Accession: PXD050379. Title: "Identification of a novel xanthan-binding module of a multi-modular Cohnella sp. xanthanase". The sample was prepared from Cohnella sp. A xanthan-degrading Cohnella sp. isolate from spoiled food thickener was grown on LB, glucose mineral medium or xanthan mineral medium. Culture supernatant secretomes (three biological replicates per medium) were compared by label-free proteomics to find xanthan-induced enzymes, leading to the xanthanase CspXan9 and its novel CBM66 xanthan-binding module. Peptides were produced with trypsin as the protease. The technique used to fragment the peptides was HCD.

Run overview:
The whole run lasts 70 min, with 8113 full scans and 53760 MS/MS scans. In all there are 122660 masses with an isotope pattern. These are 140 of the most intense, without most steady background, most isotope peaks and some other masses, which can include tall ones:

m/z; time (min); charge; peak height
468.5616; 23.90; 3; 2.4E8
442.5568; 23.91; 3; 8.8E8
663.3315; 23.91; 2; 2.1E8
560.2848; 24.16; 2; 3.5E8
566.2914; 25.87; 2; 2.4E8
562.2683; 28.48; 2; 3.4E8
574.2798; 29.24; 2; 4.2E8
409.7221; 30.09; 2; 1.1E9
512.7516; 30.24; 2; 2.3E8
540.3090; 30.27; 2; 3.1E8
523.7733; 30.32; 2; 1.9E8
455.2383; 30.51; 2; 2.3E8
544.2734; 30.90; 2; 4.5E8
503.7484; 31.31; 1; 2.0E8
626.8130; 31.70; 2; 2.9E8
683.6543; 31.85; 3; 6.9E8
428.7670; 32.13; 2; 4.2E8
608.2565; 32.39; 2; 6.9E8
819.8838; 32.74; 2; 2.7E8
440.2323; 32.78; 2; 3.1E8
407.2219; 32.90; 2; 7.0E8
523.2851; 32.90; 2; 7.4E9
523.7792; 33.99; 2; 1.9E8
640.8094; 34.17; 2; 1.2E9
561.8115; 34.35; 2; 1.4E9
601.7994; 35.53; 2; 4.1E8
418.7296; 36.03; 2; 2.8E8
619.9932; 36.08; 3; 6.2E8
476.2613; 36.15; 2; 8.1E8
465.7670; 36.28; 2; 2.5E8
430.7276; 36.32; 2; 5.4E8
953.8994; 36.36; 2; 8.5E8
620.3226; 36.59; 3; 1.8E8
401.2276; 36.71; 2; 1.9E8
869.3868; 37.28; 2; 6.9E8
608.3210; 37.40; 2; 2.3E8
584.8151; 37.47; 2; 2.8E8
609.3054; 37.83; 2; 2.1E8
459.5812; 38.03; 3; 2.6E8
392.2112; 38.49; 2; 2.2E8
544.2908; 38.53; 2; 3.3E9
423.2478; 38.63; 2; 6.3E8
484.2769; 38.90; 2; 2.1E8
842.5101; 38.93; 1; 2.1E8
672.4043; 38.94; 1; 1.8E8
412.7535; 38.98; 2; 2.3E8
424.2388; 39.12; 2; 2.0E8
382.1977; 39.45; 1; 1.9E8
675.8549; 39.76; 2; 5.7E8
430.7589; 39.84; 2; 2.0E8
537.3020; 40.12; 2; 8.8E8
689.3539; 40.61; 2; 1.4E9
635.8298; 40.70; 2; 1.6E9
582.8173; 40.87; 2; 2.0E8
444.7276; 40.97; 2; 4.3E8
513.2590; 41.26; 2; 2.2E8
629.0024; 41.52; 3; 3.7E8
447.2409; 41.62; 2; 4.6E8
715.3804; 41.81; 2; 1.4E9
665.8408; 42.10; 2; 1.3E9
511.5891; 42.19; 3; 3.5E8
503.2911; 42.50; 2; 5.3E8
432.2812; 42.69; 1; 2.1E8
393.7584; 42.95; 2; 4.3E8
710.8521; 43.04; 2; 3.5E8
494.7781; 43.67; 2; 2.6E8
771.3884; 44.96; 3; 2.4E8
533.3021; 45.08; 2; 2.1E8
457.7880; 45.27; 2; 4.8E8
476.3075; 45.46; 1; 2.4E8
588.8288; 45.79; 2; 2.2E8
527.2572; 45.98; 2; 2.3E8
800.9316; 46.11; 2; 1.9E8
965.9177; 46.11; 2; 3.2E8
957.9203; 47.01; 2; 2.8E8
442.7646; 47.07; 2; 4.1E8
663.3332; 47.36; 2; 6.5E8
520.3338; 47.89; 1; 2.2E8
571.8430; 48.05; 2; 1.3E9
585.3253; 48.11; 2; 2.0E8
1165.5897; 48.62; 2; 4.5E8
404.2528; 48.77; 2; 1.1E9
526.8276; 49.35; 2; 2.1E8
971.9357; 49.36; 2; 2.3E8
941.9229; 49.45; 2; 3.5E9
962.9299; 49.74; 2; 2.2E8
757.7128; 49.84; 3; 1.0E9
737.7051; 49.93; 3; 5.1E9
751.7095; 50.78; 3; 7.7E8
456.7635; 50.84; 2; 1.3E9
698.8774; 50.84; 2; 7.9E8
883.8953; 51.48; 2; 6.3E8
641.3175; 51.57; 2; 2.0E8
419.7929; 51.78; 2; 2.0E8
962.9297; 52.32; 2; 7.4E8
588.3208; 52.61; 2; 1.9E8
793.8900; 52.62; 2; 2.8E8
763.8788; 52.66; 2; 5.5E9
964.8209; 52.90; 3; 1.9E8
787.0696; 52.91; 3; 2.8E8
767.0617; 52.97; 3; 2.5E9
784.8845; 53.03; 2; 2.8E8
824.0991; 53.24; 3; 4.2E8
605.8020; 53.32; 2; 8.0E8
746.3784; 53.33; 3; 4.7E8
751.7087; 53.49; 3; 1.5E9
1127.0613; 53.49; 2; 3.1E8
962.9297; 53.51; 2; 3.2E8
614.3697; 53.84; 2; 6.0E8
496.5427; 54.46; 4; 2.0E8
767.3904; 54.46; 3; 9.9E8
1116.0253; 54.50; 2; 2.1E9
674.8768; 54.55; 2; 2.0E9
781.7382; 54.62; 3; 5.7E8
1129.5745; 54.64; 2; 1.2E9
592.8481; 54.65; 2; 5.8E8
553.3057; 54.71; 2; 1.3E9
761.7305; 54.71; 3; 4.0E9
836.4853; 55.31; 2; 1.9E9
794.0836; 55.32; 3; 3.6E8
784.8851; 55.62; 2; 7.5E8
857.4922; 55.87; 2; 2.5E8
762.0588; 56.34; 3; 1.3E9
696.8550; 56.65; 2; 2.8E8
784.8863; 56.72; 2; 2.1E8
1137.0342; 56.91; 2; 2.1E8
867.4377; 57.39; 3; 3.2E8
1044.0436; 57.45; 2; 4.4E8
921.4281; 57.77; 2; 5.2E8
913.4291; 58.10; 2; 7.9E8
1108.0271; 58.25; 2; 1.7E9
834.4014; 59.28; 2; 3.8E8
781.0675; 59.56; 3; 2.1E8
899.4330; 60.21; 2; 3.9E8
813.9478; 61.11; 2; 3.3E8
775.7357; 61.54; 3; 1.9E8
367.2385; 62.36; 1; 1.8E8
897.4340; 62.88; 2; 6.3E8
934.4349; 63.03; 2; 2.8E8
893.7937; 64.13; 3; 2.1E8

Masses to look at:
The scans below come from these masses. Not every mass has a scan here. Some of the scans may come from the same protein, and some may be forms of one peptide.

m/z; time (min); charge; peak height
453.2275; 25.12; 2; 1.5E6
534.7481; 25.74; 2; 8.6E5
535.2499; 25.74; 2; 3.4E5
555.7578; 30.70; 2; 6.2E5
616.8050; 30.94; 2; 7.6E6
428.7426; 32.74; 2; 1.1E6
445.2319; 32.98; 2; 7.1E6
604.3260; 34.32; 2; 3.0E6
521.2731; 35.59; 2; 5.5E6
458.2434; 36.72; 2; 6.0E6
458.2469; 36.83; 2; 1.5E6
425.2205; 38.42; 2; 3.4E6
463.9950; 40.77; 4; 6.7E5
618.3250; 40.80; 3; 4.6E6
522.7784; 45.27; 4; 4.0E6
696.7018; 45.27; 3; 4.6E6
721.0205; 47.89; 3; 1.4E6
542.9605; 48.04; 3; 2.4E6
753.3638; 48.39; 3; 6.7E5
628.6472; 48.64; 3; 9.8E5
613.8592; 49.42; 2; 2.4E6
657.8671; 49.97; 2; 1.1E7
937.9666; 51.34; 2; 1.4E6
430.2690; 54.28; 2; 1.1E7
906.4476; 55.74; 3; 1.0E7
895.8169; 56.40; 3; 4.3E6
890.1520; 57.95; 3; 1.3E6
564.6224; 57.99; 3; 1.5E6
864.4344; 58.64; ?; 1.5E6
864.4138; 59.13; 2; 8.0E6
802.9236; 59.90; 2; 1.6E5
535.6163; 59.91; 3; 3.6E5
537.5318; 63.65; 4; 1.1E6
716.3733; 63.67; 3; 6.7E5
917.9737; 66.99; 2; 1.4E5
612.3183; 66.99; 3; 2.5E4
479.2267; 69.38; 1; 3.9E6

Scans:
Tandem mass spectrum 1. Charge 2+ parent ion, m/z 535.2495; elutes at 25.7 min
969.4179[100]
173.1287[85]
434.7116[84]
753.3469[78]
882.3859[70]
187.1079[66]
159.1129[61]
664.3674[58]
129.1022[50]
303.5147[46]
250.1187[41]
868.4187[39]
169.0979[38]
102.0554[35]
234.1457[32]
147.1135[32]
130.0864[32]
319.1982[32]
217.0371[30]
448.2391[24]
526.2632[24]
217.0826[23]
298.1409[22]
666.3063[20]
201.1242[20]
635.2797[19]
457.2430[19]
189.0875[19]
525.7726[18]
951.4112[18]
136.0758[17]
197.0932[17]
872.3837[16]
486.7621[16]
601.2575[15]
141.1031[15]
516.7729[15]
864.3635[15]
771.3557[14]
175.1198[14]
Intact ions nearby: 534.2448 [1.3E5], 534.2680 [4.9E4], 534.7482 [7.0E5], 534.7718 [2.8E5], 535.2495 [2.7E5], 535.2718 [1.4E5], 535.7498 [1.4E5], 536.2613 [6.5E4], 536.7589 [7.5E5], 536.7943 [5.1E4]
Candidate: VSESSMETAK as its M+1 isotope
How sure: almost certain
Protein: Methyl-accepting chemotaxis protein (KB449_17290, A0ABT6TKB3, Cohnella hashimotonis)
Labelled peaks:
immonium E 102.0554
y1-H2O 129.1022
y1-NH3 130.0864
y1 147.1135
a2 159.1129
b2-H2O 169.0979
b2 187.1079
int(SE-CO) 189.0875
y2-NH3 201.1242
int(SE) 217.0826
b3-H2O 298.1409
y3 319.1982
y4 448.2391
y6 666.3063
y7 753.3469
y8-H2O 864.3635
y8 882.3859
y9-H2O 951.4112
y9 969.4179

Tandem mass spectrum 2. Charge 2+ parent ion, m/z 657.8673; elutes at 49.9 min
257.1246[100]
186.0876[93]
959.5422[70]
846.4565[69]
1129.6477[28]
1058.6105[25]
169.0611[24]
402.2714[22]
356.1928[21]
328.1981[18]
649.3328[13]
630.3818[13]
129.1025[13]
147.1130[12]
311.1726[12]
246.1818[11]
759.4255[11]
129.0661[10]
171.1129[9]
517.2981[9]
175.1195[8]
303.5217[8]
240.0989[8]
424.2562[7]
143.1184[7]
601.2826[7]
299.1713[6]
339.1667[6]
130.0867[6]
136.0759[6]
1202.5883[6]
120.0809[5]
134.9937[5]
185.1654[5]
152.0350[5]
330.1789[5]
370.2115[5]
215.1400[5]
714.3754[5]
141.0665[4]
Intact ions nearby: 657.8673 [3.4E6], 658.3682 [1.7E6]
Candidate: GQAVISEIDGVVK
How sure: almost certain
Protein: DNA-directed RNA polymerase subunit beta' (rpoC, A0ABT6T964, Cohnella hashimotonis)
Labelled peaks:
y1-H2O 129.1025
y1-NH3 130.0867
int(AV-CO) 143.1184
y1 147.1130
b2-NH3 169.0611
int(AV) 171.1129
b2 186.0876
b3-NH3 240.0989
y2 246.1818
b3 257.1246
int(QAV) 299.1713
a4 328.1981
b4-NH3 339.1667
b4 356.1928
y4 402.2714
y5 517.2981
y6 630.3818
y7 759.4255
y8 846.4565
y9 959.5422
y10 1058.6105
y11 1129.6477

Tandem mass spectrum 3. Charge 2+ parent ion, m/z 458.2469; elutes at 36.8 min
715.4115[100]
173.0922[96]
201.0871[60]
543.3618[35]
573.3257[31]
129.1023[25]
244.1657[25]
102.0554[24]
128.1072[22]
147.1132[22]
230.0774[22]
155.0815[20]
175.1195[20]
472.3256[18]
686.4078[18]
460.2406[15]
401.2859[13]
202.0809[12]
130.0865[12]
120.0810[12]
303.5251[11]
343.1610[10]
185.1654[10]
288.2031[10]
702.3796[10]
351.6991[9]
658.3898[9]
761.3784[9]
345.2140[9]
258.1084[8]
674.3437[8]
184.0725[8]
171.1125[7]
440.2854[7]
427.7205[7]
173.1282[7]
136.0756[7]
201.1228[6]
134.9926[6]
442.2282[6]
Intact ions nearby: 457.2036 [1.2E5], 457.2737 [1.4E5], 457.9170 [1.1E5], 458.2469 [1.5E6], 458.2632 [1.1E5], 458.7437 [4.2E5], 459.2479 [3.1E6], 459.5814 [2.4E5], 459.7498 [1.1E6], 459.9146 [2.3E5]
Candidate: NDLLDTPK
How sure: about even
Could also be: NDLIDTPK (about even)
Protein: DNA-directed RNA polymerase subunit beta' (rpoC, A0ABT6T964, Cohnella hashimotonis)
Labelled peaks, assuming the first:
y1-H2O 129.1023
y1-NH3 130.0865
y1 147.1132
a2 202.0809
b2 230.0774
y2 244.1657
b3 343.1610
y3 345.2140
y4-H2O 442.2282
y4 460.2406
y5 573.3257
y6 686.4078

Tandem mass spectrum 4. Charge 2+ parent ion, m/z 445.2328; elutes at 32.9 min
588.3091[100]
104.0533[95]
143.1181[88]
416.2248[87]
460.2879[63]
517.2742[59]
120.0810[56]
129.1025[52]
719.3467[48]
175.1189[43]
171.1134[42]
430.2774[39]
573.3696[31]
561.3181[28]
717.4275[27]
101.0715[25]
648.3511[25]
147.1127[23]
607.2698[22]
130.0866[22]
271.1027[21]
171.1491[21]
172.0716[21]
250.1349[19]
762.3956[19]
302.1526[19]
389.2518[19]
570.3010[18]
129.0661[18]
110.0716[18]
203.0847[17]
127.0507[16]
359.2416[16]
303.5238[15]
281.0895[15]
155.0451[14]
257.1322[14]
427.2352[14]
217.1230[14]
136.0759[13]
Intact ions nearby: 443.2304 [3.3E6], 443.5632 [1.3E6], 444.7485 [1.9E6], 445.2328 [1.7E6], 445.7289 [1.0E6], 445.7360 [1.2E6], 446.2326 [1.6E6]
Candidate: GLMATPSGR
How sure: almost certain
Protein: DNA-directed RNA polymerase subunit beta' (rpoC, A0ABT6T964, Cohnella hashimotonis)
Labelled peaks:
immonium M 104.0533
a2 143.1181
b2 171.1134
y1 175.1189
int(MA) 203.0847
y5-H2O 2+ 250.1349
b3 302.1526
y4 416.2248
y5 517.2742
y6-H2O 570.3010
y6 588.3091
y7 719.3467

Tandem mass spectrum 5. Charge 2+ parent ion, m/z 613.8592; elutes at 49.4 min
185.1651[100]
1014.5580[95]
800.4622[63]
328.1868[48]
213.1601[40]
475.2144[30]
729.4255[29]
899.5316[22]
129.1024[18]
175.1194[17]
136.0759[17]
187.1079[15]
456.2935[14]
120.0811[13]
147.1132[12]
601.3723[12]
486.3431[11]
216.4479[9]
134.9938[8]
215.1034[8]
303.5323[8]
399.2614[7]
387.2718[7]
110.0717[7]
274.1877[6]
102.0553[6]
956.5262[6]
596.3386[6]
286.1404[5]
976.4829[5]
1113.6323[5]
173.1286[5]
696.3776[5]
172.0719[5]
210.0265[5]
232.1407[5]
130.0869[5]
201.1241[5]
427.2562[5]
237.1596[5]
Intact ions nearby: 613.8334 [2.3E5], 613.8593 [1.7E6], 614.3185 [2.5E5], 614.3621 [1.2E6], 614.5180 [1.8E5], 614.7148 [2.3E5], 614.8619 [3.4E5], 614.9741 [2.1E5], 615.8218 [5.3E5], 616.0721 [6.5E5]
Candidate: LVDVAQDVIVR
How sure: almost certain
Protein: DNA-directed RNA polymerase subunit beta' (rpoC, A0ABT6T964, Cohnella hashimotonis)
Labelled peaks:
y1 175.1194
a2 185.1651
int(VD-CO) 187.1079
b2 213.1601
int(VD) 215.1034
y2 274.1877
int(DVA) 286.1404
b3 328.1868
y3 387.2718
a4 399.2614
b4 427.2562
y4 486.3431
y5 601.3723
y6 729.4255
y7 800.4622
y8 899.5316
y9 1014.5580
y10 1113.6323

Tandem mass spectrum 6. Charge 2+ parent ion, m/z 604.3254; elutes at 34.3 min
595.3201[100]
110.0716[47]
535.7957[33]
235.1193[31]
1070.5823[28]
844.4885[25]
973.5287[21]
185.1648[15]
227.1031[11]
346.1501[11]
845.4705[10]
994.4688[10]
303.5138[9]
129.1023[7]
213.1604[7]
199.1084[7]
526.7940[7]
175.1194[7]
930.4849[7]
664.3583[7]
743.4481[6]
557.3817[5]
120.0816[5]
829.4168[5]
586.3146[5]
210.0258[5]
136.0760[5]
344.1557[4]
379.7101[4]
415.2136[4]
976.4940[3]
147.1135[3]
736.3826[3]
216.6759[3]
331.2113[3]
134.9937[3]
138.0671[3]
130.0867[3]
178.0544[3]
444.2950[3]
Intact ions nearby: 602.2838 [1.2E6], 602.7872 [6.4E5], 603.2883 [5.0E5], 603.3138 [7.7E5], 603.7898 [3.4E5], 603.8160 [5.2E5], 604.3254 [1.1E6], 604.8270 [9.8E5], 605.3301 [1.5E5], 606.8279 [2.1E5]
Candidate: HPETGEIIVGR
How sure: almost certain
Protein: DNA-directed RNA polymerase subunit beta' (rpoC, A0ABT6T964, Cohnella hashimotonis)
Labelled peaks:
immonium H 110.0716
y1 175.1194
int(IV-CO) 185.1648
int(PE-CO) 199.1084
int(IV) 213.1604
int(PE) 227.1031
b2 235.1193
y3 331.2113
b3-H2O 346.1501
y4 444.2950
y10-H2O 2+ 526.7940
y10 2+ 535.7957
y5 557.3817
precursor-H2O 2+ 595.3201
y7 743.4481
y8 844.4885
y9 973.5287
b9 976.4940
y10 1070.5823

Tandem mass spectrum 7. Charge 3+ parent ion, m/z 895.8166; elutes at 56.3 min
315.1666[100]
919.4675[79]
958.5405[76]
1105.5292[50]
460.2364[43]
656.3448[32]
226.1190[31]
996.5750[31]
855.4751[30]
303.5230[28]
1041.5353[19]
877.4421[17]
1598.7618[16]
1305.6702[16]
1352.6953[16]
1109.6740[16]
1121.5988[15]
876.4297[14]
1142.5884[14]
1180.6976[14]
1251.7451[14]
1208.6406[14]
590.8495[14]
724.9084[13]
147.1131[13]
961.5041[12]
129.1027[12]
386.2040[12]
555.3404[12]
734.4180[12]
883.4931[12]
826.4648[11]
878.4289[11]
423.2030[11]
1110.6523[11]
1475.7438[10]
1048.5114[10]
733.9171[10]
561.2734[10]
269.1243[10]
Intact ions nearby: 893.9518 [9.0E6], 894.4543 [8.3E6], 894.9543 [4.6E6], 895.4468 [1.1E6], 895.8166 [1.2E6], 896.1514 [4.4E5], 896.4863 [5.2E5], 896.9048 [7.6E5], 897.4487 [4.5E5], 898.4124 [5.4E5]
Candidate: KVEIGEAVGIIAAQSIGEPGTQLTM(ox)R as its M+1 isotope
How sure: highly likely
Protein: DNA-directed RNA polymerase subunit beta' (rpoC, A0ABT6T964, Cohnella hashimotonis)
Labelled peaks:
int(QSIG) 386.2040
y3 423.2030
y8 2+ 460.2364
b11 2+ 555.3404
b12 2+ 590.8495
b15-H2O 2+ 724.9084
b15 2+ 733.9171
b15 2+ isotope 734.4180
b8 826.4648
y8-CH4SO 855.4751
b9 883.4931
y8 919.4675
b10 996.5750
y10-CH4SO 1041.5353
y9 1048.5114
y10 1105.5292
b11 1109.6740
b12 1180.6976
b13 1251.7451
y12 1305.6702

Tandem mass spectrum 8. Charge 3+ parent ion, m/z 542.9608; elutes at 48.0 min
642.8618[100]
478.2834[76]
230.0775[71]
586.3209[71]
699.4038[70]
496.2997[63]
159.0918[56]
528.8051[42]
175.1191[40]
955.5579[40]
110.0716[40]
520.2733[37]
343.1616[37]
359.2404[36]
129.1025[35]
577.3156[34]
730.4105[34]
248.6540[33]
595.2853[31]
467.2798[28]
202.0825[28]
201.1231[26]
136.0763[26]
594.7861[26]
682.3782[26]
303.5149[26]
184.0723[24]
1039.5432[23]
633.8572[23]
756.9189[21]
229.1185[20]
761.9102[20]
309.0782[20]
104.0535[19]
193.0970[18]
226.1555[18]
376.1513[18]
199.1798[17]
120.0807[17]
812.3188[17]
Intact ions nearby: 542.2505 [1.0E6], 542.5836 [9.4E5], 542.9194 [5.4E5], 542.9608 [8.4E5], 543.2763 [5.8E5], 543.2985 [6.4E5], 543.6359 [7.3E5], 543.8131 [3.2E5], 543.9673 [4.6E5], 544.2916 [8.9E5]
Candidate: NDLIDTPKAEELIR
How sure: almost certain
Protein: DNA-directed RNA polymerase subunit beta' (rpoC, A0ABT6T964, Cohnella hashimotonis)
Labelled peaks:
y1 175.1191
int(DL-CO) 201.1231
a2 202.0825
int(PK) 226.1555
int(DL) 229.1185
b2 230.0775
b3 343.1616
y8 2+ 478.2834
y9 2+ 528.8051
y10-H2O 2+ 577.3156
y10 2+ 586.3209
y11-H2O 2+ 633.8572
y11 2+ 642.8618
y12 2+ 699.4038
y6 730.4105
y13 2+ 756.9189
y8 955.5579

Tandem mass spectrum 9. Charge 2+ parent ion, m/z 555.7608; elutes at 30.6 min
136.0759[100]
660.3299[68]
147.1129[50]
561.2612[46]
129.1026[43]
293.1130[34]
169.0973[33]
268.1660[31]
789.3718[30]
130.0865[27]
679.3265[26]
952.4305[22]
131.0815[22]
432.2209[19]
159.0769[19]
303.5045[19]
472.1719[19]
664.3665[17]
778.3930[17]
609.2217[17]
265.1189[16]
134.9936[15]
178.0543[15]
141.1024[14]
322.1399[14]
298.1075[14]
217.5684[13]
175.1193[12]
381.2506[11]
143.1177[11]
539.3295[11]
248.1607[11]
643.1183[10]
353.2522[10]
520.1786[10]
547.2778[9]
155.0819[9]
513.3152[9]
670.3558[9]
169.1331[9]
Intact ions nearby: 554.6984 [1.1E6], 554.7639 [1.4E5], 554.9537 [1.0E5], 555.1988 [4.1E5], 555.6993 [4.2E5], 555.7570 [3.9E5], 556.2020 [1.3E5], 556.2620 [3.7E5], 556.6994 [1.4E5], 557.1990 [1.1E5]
Candidate: SAYEVEEAGR
How sure: almost certain
Protein: Methyl-accepting chemotaxis protein (KB449_17290, A0ABT6TKB3, Cohnella hashimotonis)
Labelled peaks:
a2 131.0815
immonium Y 136.0759
b2 159.0769
y1 175.1193
b3 322.1399
y4 432.2209
y5 561.2612
y6 660.3299
y7 789.3718
y8 952.4305

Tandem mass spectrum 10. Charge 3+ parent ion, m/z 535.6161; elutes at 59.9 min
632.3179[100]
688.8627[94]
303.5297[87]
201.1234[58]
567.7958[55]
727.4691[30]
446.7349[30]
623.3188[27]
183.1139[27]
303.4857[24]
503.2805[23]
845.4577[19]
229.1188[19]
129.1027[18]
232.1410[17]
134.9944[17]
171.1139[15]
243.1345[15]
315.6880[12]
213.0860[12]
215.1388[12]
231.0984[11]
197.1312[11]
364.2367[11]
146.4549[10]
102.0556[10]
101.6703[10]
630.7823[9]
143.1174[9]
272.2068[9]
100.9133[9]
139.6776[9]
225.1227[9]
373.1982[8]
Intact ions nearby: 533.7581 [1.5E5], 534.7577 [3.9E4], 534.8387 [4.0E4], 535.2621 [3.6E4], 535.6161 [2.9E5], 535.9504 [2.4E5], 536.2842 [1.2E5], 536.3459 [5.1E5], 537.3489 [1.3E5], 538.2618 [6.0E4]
Candidate: EVIEELFDRIEGR
How sure: almost certain
Protein: DNA-directed RNA polymerase subunit beta' (rpoC, A0ABT6T964, Cohnella hashimotonis)
Labelled peaks:
a1 102.0556
a2 201.1234
int(IE-CO) 215.1388
int(IE-H2O) 225.1227
b2 229.1188
y2 232.1410
int(IE) 243.1345
y5 2+ 315.6880
y6 2+ 373.1982
y7 2+ 446.7349
y8 2+ 503.2805
y9 2+ 567.7958
y10-H2O 2+ 623.3188
y10 2+ 632.3179
y11 2+ 688.8627

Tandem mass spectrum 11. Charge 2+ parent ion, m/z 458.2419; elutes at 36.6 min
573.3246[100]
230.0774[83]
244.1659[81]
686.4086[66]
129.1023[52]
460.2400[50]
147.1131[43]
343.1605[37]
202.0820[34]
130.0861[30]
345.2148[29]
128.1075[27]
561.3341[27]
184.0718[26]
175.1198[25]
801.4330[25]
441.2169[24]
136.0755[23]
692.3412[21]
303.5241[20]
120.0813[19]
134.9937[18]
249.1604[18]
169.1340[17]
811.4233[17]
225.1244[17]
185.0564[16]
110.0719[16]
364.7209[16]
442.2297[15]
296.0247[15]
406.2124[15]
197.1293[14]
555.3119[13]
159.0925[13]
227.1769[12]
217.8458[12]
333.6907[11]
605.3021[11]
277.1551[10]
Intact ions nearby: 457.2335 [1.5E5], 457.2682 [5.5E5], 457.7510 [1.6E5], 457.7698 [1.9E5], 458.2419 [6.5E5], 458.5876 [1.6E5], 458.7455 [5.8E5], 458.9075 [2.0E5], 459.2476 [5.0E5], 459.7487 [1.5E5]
Candidate: NDLLDTPK
How sure: about even
Could also be: NDLIDTPK (about even)
Protein: DNA-directed RNA polymerase subunit beta' (rpoC, A0ABT6T964, Cohnella hashimotonis)
Labelled peaks, assuming the first:
y1-H2O 129.1023
y1-NH3 130.0861
y1 147.1131
a2 202.0820
int(LL) 227.1769
b2 230.0774
y2 244.1659
b3 343.1605
y3 345.2148
y4-H2O 442.2297
y4 460.2400
y5-H2O 555.3119
y5 573.3246
y6 686.4086
y7 801.4330

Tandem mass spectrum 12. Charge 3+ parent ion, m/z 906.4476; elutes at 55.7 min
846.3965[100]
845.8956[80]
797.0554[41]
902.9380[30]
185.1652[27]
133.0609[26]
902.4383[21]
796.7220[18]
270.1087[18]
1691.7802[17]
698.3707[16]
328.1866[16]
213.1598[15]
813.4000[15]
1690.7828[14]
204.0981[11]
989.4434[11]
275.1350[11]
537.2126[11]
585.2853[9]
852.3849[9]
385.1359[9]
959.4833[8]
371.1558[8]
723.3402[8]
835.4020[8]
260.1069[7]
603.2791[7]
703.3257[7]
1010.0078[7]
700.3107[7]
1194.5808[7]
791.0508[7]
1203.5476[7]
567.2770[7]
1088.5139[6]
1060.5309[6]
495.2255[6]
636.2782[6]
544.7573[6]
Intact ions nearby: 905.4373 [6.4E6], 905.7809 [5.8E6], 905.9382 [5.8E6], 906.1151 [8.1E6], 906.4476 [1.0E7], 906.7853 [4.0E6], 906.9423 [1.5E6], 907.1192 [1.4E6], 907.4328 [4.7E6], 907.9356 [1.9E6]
Candidate: IVDPGDTTLLPGSFVDVHEYEAANR as its M+2 isotope
How sure: highly likely
Protein: DNA-directed RNA polymerase subunit beta' (rpoC, A0ABT6T964, Cohnella hashimotonis)
Labelled peaks:
a2 185.1652
b2 213.1598
int(DPG) 270.1087
b3 328.1866
int(PGDT) 371.1558
int(DPGD) 385.1359
y8 2+ 495.2255
y9 2+ 544.7573
int(PGDTTL) 585.2853
int(PGSFVD) 603.2791
y6 723.3402
y22 3+ 796.7220
y22 3+ isotope 797.0554
y15 2+ 845.8956
y15 2+ isotope 846.3965
y7 852.3849
y16 2+ 902.4383
y16 2+ isotope 902.9380
y8 989.4434
y9 1088.5139
y22 2+ 1194.5808
y10 1203.5476
y15 1690.7828
y15 isotope 1691.7802

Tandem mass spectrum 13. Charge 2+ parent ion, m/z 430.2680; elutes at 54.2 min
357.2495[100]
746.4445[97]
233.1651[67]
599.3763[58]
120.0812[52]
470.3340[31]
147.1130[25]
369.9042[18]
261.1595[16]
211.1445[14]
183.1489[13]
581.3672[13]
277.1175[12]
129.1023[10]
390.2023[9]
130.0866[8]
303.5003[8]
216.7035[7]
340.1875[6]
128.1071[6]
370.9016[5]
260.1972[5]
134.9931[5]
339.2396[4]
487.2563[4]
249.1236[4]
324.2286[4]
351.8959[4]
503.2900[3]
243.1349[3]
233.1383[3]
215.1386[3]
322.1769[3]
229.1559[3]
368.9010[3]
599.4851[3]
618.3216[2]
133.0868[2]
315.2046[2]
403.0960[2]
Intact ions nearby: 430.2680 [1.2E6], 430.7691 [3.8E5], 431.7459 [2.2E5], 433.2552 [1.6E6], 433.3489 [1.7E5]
Candidate: IFELPIK
How sure: almost certain
Protein: DNA-directed RNA polymerase subunit beta' (rpoC, A0ABT6T964, Cohnella hashimotonis)
Labelled peaks:
immonium F 120.0812
y1-H2O 129.1023
y1-NH3 130.0866
y1 147.1130
int(LP-CO) 183.1489
int(LP) 211.1445
int(EL-CO) 215.1386
a2 233.1651
int(EL) 243.1349
int(FE-CO) 249.1236
y2 260.1972
b2 261.1595
int(FE) 277.1175
int(ELP-H2O) 322.1769
int(LPI) 324.2286
y3-H2O 339.2396
int(ELP) 340.1875
y3 357.2495
b3 390.2023
y4 470.3340
int(FELP) 487.2563
b4 503.2900
y5-H2O 581.3672
y5 599.3763
y6 746.4445

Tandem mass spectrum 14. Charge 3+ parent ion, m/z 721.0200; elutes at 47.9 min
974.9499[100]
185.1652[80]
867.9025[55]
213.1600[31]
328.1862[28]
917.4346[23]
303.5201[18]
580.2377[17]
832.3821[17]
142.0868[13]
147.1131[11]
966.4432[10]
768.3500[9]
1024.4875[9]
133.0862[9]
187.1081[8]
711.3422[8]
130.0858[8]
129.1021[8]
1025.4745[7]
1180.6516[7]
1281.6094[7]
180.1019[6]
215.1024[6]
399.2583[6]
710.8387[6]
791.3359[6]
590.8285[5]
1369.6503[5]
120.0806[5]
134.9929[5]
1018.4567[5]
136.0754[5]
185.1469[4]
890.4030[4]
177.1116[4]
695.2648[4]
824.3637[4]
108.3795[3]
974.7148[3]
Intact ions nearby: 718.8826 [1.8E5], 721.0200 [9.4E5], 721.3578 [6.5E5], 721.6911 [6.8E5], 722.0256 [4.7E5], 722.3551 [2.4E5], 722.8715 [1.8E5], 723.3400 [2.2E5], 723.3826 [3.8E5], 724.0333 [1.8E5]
Candidate: LVDVAQDVIVREEDC(cam)GTDK
How sure: almost certain
Protein: DNA-directed RNA polymerase subunit beta' (rpoC, A0ABT6T964, Cohnella hashimotonis)
Labelled peaks:
y1-H2O 129.1021
y1-NH3 130.0858
y1 147.1131
a2 185.1652
int(VD-CO) 187.1081
b2 213.1600
int(VD) 215.1024
b3 328.1862
y5 580.2377
y6 695.2648
y12 2+ 710.8387
y12 2+ isotope 711.3422
y13 2+ 768.3500
y14 2+ 832.3821
y15 2+ 867.9025
y16 2+ 917.4346
y17-NH3 2+ 966.4432
y17 2+ 974.9499
y18 2+ 1024.4875

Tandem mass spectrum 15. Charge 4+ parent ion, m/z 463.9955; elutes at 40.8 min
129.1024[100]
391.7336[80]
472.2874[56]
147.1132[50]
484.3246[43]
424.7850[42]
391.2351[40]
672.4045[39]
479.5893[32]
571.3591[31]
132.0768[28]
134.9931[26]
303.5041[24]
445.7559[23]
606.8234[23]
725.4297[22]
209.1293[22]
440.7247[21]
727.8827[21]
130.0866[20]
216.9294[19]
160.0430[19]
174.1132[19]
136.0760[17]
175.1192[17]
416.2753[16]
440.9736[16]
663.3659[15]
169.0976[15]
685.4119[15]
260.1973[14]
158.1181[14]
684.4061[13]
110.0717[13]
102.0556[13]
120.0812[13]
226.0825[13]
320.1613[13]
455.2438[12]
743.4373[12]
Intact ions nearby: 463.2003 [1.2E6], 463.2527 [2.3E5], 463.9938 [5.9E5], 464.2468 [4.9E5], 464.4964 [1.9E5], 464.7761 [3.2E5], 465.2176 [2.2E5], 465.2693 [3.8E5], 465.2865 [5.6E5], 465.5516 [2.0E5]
Candidate: NQGVEINDKHVEVMIK
How sure: highly likely
Protein: DNA-directed RNA polymerase subunit beta' (rpoC, A0ABT6T964, Cohnella hashimotonis)
Labelled peaks:
immonium E 102.0556
immonium H 110.0717
y1-H2O 129.1024
y1-NH3 130.0866
y1 147.1132
b2-NH3 226.0825
y2 260.1973
y3 391.2351
y10 2+ 606.8234
y11 2+ 663.3659
y12 2+ 727.8827

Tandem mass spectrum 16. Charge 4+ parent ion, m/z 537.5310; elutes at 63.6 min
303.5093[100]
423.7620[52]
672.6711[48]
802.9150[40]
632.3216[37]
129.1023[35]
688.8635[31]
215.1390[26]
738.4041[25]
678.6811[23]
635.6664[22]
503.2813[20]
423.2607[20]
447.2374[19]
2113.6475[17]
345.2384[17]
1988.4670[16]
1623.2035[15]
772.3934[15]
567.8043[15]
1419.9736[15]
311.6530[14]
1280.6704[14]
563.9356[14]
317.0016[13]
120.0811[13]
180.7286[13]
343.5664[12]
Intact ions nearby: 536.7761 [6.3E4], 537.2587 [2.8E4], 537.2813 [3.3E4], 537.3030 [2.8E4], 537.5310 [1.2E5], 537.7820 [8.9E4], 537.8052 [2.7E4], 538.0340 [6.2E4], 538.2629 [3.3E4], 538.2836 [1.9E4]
Relative to scan 10, the neutral mass is about 542.27 Da heavier. The peaks in common include scan 10's y8 2+, y9 2+, y10 2+ and y11 2+.
Candidate: IEDGKEVIEELFDRIEGR
How sure: highly likely
Protein: DNA-directed RNA polymerase subunit beta' (rpoC, A0ABT6T964, Cohnella hashimotonis)
Labelled peaks:
immonium F 120.0811
a2 215.1390
y8 2+ 503.2813
y9 2+ 567.8043
y10 2+ 632.3216
y16 3+ 635.6664
y17 3+ 678.6811
y11 2+ 688.8635
y12 2+ 738.4041
y13 2+ 802.9150

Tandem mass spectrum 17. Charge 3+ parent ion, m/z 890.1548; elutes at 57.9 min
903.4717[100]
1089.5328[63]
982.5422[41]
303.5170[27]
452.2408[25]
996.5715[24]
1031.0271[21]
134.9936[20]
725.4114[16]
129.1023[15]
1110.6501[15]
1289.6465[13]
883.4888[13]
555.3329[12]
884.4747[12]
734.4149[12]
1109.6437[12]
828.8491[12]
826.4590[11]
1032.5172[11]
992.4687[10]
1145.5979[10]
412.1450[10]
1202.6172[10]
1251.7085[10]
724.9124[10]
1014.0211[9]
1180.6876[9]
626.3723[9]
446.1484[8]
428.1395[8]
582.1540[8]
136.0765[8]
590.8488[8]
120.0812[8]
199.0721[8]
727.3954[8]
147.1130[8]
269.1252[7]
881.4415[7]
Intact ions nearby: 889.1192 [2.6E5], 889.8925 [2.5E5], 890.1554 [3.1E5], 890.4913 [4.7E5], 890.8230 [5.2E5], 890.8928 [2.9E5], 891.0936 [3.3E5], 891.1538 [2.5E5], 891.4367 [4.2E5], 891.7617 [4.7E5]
Candidate: KVEIGEAVGIIAAQSIGEPGTQLTMR
How sure: highly likely
Protein: DNA-directed RNA polymerase subunit beta' (rpoC, A0ABT6T964, Cohnella hashimotonis)
Labelled peaks:
y8 2+ 452.2408
b11 2+ 555.3329
b12 2+ 590.8488
b13 2+ 626.3723
b15-H2O 2+ 724.9124
b15-NH3 2+ 725.4114
b7 727.3954
b8 826.4590
b9 883.4888
precursor-NH3 3+ 884.4747
y8 903.4717
b10 996.5715
y9 1032.5172
y10 1089.5328
b11 1109.6437
b11 isotope 1110.6501
b12 1180.6876
y11 1202.6172
b13 1251.7085
y12 1289.6465

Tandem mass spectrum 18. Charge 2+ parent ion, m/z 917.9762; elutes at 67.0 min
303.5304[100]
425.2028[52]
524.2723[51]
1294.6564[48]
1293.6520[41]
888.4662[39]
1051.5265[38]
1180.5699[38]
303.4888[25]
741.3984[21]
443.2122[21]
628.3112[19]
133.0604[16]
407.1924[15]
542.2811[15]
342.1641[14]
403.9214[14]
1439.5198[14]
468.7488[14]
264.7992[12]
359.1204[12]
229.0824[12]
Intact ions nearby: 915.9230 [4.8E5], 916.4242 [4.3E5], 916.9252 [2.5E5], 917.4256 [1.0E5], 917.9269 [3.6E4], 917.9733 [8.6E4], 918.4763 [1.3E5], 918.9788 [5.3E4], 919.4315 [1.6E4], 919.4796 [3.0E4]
Candidate: (ac)-EGLTVLEYFISTHGAR
How sure: highly likely
Protein: DNA-directed RNA polymerase subunit beta' (rpoC, A0ABT6T964, Cohnella hashimotonis)
Labelled peaks:
b2 229.0824
b3 342.1641
b4-H2O 425.2028
b4 443.2122
b5-H2O 524.2723
b5 542.2811
y6 628.3112
y7 741.3984
y8 888.4662
y9 1051.5265
y10 1180.5699
y11 1293.6520
b11 1294.6564

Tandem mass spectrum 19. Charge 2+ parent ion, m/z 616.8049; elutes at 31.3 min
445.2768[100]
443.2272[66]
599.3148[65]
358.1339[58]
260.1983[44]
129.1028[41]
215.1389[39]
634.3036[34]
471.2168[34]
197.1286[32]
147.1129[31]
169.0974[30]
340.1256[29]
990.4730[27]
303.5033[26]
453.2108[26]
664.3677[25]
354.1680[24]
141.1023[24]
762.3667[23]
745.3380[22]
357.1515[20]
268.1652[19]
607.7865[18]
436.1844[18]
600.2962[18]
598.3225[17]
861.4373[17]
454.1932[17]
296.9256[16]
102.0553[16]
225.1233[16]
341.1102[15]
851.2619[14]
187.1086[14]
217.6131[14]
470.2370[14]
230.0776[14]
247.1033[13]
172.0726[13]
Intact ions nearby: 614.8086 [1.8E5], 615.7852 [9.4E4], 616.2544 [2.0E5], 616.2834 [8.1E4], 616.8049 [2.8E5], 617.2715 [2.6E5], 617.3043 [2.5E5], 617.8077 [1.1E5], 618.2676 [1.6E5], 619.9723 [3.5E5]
Candidate: unassigned

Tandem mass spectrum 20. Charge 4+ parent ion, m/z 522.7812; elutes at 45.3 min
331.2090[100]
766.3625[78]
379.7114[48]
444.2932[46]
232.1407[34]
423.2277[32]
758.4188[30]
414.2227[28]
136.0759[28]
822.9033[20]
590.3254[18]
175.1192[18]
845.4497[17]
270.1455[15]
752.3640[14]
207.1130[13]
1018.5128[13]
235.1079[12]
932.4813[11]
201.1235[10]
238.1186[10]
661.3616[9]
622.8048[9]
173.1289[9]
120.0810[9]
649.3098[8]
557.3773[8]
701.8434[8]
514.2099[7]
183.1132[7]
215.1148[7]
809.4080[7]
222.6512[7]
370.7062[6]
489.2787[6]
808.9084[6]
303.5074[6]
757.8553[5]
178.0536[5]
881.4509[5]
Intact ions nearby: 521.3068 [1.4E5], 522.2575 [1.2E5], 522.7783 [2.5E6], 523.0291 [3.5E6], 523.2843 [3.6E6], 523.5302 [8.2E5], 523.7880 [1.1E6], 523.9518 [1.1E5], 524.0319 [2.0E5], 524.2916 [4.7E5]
Against scan 6, the neutral mass is about 880.46 Da heavier. Shared peaks include scan 6's y1, y3, y4 and y5.
Candidate: YAFETIRHPETGEIIVGR
How sure: almost certain
Protein: DNA-directed RNA polymerase subunit beta' (rpoC, A0ABT6T964, Cohnella hashimotonis)
Labelled peaks:
immonium F 120.0810
immonium Y 136.0759
y1 175.1192
a2 207.1130
y2-NH3 215.1148
y4 2+ 222.6512
y2 232.1407
b2 235.1079
y3 331.2090
y4 444.2932
y5 557.3773
b10 2+ 622.8048
b12 2+ 701.8434
b13-NH3 2+ 757.8553
b13 2+ 766.3625
b14 2+ 822.9033
y15-NH3 2+ 845.4497
b7 881.4509
b8 1018.5128
Looks chimeric with: LSSPATLNSR (2+, m/z 523.29): b2 201.1235, y4 489.2787, y5 590.3254, y6 661.3616, y7 758.4188, y9 932.4813

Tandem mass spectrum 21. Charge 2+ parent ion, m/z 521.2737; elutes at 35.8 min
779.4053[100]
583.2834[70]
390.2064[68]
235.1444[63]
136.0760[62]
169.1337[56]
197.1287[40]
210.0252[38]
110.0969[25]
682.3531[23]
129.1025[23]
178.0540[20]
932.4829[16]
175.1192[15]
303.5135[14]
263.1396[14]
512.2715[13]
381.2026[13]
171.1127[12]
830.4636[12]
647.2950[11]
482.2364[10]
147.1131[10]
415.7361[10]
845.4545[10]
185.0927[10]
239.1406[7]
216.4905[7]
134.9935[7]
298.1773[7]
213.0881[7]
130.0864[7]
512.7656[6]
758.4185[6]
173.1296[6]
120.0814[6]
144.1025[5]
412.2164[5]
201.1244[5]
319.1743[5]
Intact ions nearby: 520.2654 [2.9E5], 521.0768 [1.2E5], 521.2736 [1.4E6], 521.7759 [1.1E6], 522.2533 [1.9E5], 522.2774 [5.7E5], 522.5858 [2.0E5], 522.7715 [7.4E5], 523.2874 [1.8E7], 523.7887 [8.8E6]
Candidate: VYPVTYGSR
How sure: almost certain
Protein: DNA-directed RNA polymerase subunit beta' (rpoC, A0ABT6T964, Cohnella hashimotonis)
Labelled peaks:
immonium Y 136.0760
int(PV-CO) 169.1337
int(VT-CO) 173.1296
y1 175.1192
int(PV) 197.1287
int(VT) 201.1244
a2 235.1444
b2 263.1396
int(PVT) 298.1773
y3 319.1743
y7-H2O 2+ 381.2026
y7 2+ 390.2064
y4 482.2364
precursor-H2O 2+ 512.2715
y5 583.2834
y6 682.3531
y7 779.4053

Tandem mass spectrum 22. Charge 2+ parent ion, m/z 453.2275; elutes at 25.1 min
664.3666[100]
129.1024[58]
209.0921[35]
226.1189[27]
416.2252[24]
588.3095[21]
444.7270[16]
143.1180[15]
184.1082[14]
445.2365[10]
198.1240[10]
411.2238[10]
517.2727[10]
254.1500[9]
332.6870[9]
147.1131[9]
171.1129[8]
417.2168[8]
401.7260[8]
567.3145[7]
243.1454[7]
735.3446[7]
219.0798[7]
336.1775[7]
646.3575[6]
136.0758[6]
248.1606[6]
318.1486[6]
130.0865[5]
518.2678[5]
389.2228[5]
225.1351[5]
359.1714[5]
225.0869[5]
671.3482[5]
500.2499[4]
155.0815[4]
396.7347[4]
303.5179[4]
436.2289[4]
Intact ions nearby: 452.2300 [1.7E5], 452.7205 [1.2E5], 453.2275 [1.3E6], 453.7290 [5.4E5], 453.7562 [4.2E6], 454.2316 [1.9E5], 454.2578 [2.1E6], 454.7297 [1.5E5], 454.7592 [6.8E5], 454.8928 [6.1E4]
Against scan 4, this peptide measures about 15.99 Da heavier. Recurring here: that scan's b2, y4, y5 and y6. Moved by the same mass: scan 4's b3 to 318.1486, y7 to 735.3446.
Candidate: GLM(ox)ATPSGR
How sure: highly likely
Protein: DNA-directed RNA polymerase subunit beta' (rpoC, A0ABT6T964, Cohnella hashimotonis)
Labelled peaks:
a2 143.1180
b2 171.1129
b3-CH4SO 254.1500
b3 318.1486
y7-H2O 2+ 359.1714
y4 416.2252
y5-NH3 500.2499
y5 517.2727
y6 588.3095
y7-CH4SO 671.3482
y7 735.3446

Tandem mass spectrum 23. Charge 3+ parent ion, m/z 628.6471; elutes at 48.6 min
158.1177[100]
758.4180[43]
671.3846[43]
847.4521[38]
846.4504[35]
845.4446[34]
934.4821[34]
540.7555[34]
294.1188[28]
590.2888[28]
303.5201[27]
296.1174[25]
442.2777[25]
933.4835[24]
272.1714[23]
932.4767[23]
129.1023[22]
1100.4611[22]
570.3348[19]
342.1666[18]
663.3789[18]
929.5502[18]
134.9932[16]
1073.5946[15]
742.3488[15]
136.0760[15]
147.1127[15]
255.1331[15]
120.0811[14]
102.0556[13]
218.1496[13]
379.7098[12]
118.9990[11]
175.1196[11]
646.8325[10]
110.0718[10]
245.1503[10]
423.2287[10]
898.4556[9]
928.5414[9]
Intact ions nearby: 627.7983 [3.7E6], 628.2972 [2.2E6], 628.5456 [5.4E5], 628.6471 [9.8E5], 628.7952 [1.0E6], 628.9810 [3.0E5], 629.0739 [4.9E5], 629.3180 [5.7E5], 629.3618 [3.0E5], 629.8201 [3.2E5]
Candidate: (ac)-TFHTGGVAGDDITQGLPR
How sure: less likely
Protein: DNA-directed RNA polymerase subunit beta' (rpoC, A0ABT6T964, Cohnella hashimotonis), if the peptide is right
Labelled peaks:
immonium H 110.0718
immonium F 120.0811
y1 175.1196
y2 272.1714
y4 442.2777
y5 570.3348
y6 671.3846
b7 742.3488
b11 1100.4611

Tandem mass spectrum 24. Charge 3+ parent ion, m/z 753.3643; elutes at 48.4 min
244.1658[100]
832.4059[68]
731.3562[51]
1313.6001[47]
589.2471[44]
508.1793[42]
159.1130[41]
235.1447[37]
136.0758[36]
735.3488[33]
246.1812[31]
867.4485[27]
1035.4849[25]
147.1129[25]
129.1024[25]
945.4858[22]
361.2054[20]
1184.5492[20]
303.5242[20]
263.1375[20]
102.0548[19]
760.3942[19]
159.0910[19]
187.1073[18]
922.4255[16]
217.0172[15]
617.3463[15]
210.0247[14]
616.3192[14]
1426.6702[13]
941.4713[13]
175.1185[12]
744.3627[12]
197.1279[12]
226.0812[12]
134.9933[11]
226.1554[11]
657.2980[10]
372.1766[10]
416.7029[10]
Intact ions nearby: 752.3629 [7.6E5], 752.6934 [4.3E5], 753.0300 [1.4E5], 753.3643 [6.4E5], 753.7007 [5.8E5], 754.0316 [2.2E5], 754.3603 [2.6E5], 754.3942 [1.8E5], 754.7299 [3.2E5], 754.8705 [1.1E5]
Candidate: VYEGLHIEAGDELTDGSIDPK
How sure: highly likely
Protein: DNA-directed RNA polymerase subunit beta' (rpoC, A0ABT6T964, Cohnella hashimotonis)
Labelled peaks:
immonium E 102.0548
y1-H2O 129.1024
immonium Y 136.0758
y1 147.1129
y2-H2O 226.1554
a2 235.1447
y2 244.1658
b2 263.1375
y8 2+ 416.7029
y6 616.3192
b12 2+ 657.2980
y7 731.3562
y8 832.4059
b8 941.4713
y9 945.4858
b11 1184.5492
b12 1313.6001
b13 1426.6702

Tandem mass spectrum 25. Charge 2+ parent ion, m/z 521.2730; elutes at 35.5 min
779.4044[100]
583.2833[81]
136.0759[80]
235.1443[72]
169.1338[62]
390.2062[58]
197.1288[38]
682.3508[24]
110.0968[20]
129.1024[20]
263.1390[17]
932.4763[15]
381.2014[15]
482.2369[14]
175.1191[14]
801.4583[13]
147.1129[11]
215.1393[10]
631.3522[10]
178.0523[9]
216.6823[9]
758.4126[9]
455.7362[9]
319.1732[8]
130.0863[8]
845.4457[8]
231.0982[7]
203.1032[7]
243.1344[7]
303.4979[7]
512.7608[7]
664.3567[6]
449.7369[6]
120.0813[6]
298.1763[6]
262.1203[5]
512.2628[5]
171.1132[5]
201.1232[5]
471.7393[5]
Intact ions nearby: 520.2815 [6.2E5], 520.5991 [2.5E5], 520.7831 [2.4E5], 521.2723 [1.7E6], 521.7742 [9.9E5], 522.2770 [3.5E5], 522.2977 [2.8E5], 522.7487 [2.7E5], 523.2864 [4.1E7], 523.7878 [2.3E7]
Same precursor as scan 21 and at about the same time. Shared peaks include scan 21's b2, y1, y3, y4, y5, y6, y7 and y7 2+.
Candidate: VYPVTYGSR
How sure: almost certain
Protein: DNA-directed RNA polymerase subunit beta' (rpoC, A0ABT6T964, Cohnella hashimotonis)
Labelled peaks:
immonium Y 136.0759
int(PV-CO) 169.1338
y1 175.1191
int(PV) 197.1288
int(VT) 201.1232
a2 235.1443
b2 263.1390
int(PVT) 298.1763
y3 319.1732
y7-H2O 2+ 381.2014
y7 2+ 390.2062
y8 2+ 471.7393
y4 482.2369
precursor-H2O 2+ 512.2628
precursor-NH3 2+ 512.7608
y5 583.2833
y6 682.3508
y7 779.4044

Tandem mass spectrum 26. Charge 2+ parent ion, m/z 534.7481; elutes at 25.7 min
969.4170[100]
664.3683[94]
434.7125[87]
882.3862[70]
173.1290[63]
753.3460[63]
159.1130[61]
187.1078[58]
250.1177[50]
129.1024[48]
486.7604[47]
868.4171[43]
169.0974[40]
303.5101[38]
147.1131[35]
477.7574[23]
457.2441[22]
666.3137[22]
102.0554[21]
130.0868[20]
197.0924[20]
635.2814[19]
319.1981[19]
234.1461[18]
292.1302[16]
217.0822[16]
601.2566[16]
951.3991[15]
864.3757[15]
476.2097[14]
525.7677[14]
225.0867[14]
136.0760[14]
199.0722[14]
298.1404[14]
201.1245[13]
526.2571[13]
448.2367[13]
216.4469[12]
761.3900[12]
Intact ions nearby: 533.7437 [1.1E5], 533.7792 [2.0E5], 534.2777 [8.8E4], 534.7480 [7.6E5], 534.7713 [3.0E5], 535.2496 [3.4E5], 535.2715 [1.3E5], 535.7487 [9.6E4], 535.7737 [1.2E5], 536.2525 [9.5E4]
Candidate: VSESSMETAK
How sure: almost certain
Protein: Methyl-accepting chemotaxis protein (KB449_17290, A0ABT6TKB3, Cohnella hashimotonis)
Labelled peaks:
immonium E 102.0554
y1-H2O 129.1024
y1-NH3 130.0868
y1 147.1131
a2 159.1130
b2-H2O 169.0974
b2 187.1078
int(SE-H2O) 199.0722
y2-NH3 201.1245
int(SE) 217.0822
b3-H2O 298.1404
y3 319.1981
y4 448.2367
y9-H2O 2+ 476.2097
y6 666.3137
y7 753.3460
y8-H2O 864.3757
y8 882.3862
y9 969.4170

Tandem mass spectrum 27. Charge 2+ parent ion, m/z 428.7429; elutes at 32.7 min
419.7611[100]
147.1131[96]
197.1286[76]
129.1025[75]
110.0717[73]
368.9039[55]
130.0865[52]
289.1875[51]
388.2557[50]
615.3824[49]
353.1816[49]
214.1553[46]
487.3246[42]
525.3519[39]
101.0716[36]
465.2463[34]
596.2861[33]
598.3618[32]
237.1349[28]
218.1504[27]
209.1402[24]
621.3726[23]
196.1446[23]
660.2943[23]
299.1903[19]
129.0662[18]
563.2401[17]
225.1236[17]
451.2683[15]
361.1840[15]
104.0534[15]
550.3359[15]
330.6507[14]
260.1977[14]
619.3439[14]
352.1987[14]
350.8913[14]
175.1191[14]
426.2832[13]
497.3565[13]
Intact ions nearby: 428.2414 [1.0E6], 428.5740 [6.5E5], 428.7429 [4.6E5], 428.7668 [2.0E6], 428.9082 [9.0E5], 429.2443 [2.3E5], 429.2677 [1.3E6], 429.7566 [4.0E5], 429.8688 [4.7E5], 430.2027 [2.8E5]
Candidate: HVEVMIK as its M+1 isotope
How sure: highly likely
Protein: DNA-directed RNA polymerase subunit beta' (rpoC, A0ABT6T964, Cohnella hashimotonis)
Labelled peaks:
immonium M 104.0534
immonium H 110.0717
y1-H2O 129.1025
y1-NH3 130.0865
y1 147.1131
a2 209.1402
b2 237.1349
y2 260.1977
b4 465.2463
b5 596.2861
y5 619.3439

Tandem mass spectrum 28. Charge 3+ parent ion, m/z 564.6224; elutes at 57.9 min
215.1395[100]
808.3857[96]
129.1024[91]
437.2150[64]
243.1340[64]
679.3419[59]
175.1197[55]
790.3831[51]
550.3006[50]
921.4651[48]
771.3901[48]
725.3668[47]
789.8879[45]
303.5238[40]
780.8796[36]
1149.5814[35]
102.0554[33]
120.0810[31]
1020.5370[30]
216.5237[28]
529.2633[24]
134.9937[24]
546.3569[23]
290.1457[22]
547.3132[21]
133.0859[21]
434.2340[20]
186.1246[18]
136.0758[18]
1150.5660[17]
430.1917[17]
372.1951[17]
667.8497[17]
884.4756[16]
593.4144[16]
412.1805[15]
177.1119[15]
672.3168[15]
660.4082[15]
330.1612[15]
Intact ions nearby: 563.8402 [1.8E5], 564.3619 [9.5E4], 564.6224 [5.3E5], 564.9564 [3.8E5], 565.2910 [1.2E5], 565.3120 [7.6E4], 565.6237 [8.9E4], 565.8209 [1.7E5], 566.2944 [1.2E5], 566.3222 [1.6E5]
Candidate: IEDGKEVIEELFDR
How sure: almost certain
Protein: DNA-directed RNA polymerase subunit beta' (rpoC, A0ABT6T964, Cohnella hashimotonis)
Labelled peaks:
immonium E 102.0554
immonium F 120.0810
y1 175.1197
int(GK) 186.1246
a2 215.1395
b2 243.1340
y2 290.1457
int(EDGK) 430.1917
y3 437.2150
y4 550.3006
y11 2+ 667.8497
b6 672.3168
y5 679.3419
y12 2+ 725.3668
b7 771.3901
y13-H2O 2+ 780.8796
y13 2+ 789.8879
y13 2+ isotope 790.3831
y6 808.3857
b8 884.4756
y7 921.4651
y8 1020.5370
y9 1149.5814

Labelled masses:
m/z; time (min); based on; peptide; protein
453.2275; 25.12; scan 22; GLM(ox)ATPSGR; rpoC
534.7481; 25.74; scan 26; VSESSMETAK; Methyl-accepting chemotaxis protein (A0ABT6TKB3)
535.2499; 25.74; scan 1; VSESSMETAK as its M+1 isotope; Methyl-accepting chemotaxis protein (A0ABT6TKB3)
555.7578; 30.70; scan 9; SAYEVEEAGR; Methyl-accepting chemotaxis protein (A0ABT6TKB3)
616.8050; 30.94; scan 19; unknown; -
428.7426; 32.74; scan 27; HVEVMIK as its M+1 isotope; rpoC
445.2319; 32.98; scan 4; GLMATPSGR; rpoC
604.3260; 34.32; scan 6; HPETGEIIVGR; rpoC
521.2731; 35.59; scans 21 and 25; VYPVTYGSR; rpoC
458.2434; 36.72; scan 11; NDLLDTPK (I or L uncertain); rpoC
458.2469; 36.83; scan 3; NDLLDTPK (I or L uncertain); rpoC
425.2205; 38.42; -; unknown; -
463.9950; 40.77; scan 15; NQGVEINDKHVEVMIK; rpoC
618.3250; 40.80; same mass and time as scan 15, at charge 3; NQGVEINDKHVEVMIK; rpoC
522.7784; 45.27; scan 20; YAFETIRHPETGEIIVGR; rpoC
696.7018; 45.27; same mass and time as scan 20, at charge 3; YAFETIRHPETGEIIVGR; rpoC
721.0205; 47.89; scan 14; LVDVAQDVIVREEDC(cam)GTDK; rpoC
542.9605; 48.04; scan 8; NDLIDTPKAEELIR; rpoC
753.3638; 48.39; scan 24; VYEGLHIEAGDELTDGSIDPK; rpoC
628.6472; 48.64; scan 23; (ac)-TFHTGGVAGDDITQGLPR (only a guess); rpoC, if the peptide is right
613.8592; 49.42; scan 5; LVDVAQDVIVR; rpoC
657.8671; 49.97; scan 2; GQAVISEIDGVVK; rpoC
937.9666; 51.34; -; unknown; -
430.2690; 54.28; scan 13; IFELPIK; rpoC
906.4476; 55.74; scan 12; IVDPGDTTLLPGSFVDVHEYEAANR as its M+2 isotope; rpoC
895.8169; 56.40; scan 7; KVEIGEAVGIIAAQSIGEPGTQLTM(ox)R as its M+1 isotope; rpoC
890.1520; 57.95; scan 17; KVEIGEAVGIIAAQSIGEPGTQLTMR; rpoC
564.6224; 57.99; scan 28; IEDGKEVIEELFDR; rpoC
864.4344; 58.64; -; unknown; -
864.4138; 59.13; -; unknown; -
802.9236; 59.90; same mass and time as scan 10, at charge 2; EVIEELFDRIEGR; rpoC
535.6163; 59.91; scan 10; EVIEELFDRIEGR; rpoC
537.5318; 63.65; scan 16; IEDGKEVIEELFDRIEGR; rpoC
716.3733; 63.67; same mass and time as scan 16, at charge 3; IEDGKEVIEELFDRIEGR; rpoC
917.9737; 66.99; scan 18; (ac)-EGLTVLEYFISTHGAR; rpoC
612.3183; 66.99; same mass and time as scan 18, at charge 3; (ac)-EGLTVLEYFISTHGAR; rpoC
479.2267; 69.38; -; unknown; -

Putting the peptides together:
- Scans 1, 9 and 26: 2 peptides of Methyl-accepting chemotaxis protein (KB449_17290, A0ABT6TKB3, Cohnella hashimotonis). These scans cover residues 79-88 and 479-488 of its 710 residues.
- Scans 2, 3, 4, 5, 6, 7, 8, 10, 11, 12, 13, 14, 15, 16, 17, 18, 20, 21, 22, 24, 25, 27 and 28: 19 peptides of DNA-directed RNA polymerase subunit beta' (rpoC, A0ABT6T964, Cohnella hashimotonis). These scans cover residues 750-765, 770-785, 805-823, 830-879, 913-938, 968-980, 1001-1009, 1012-1032, 1057-1072 and 1080-1104 of its 1205 residues. Scan 23 may belong here too.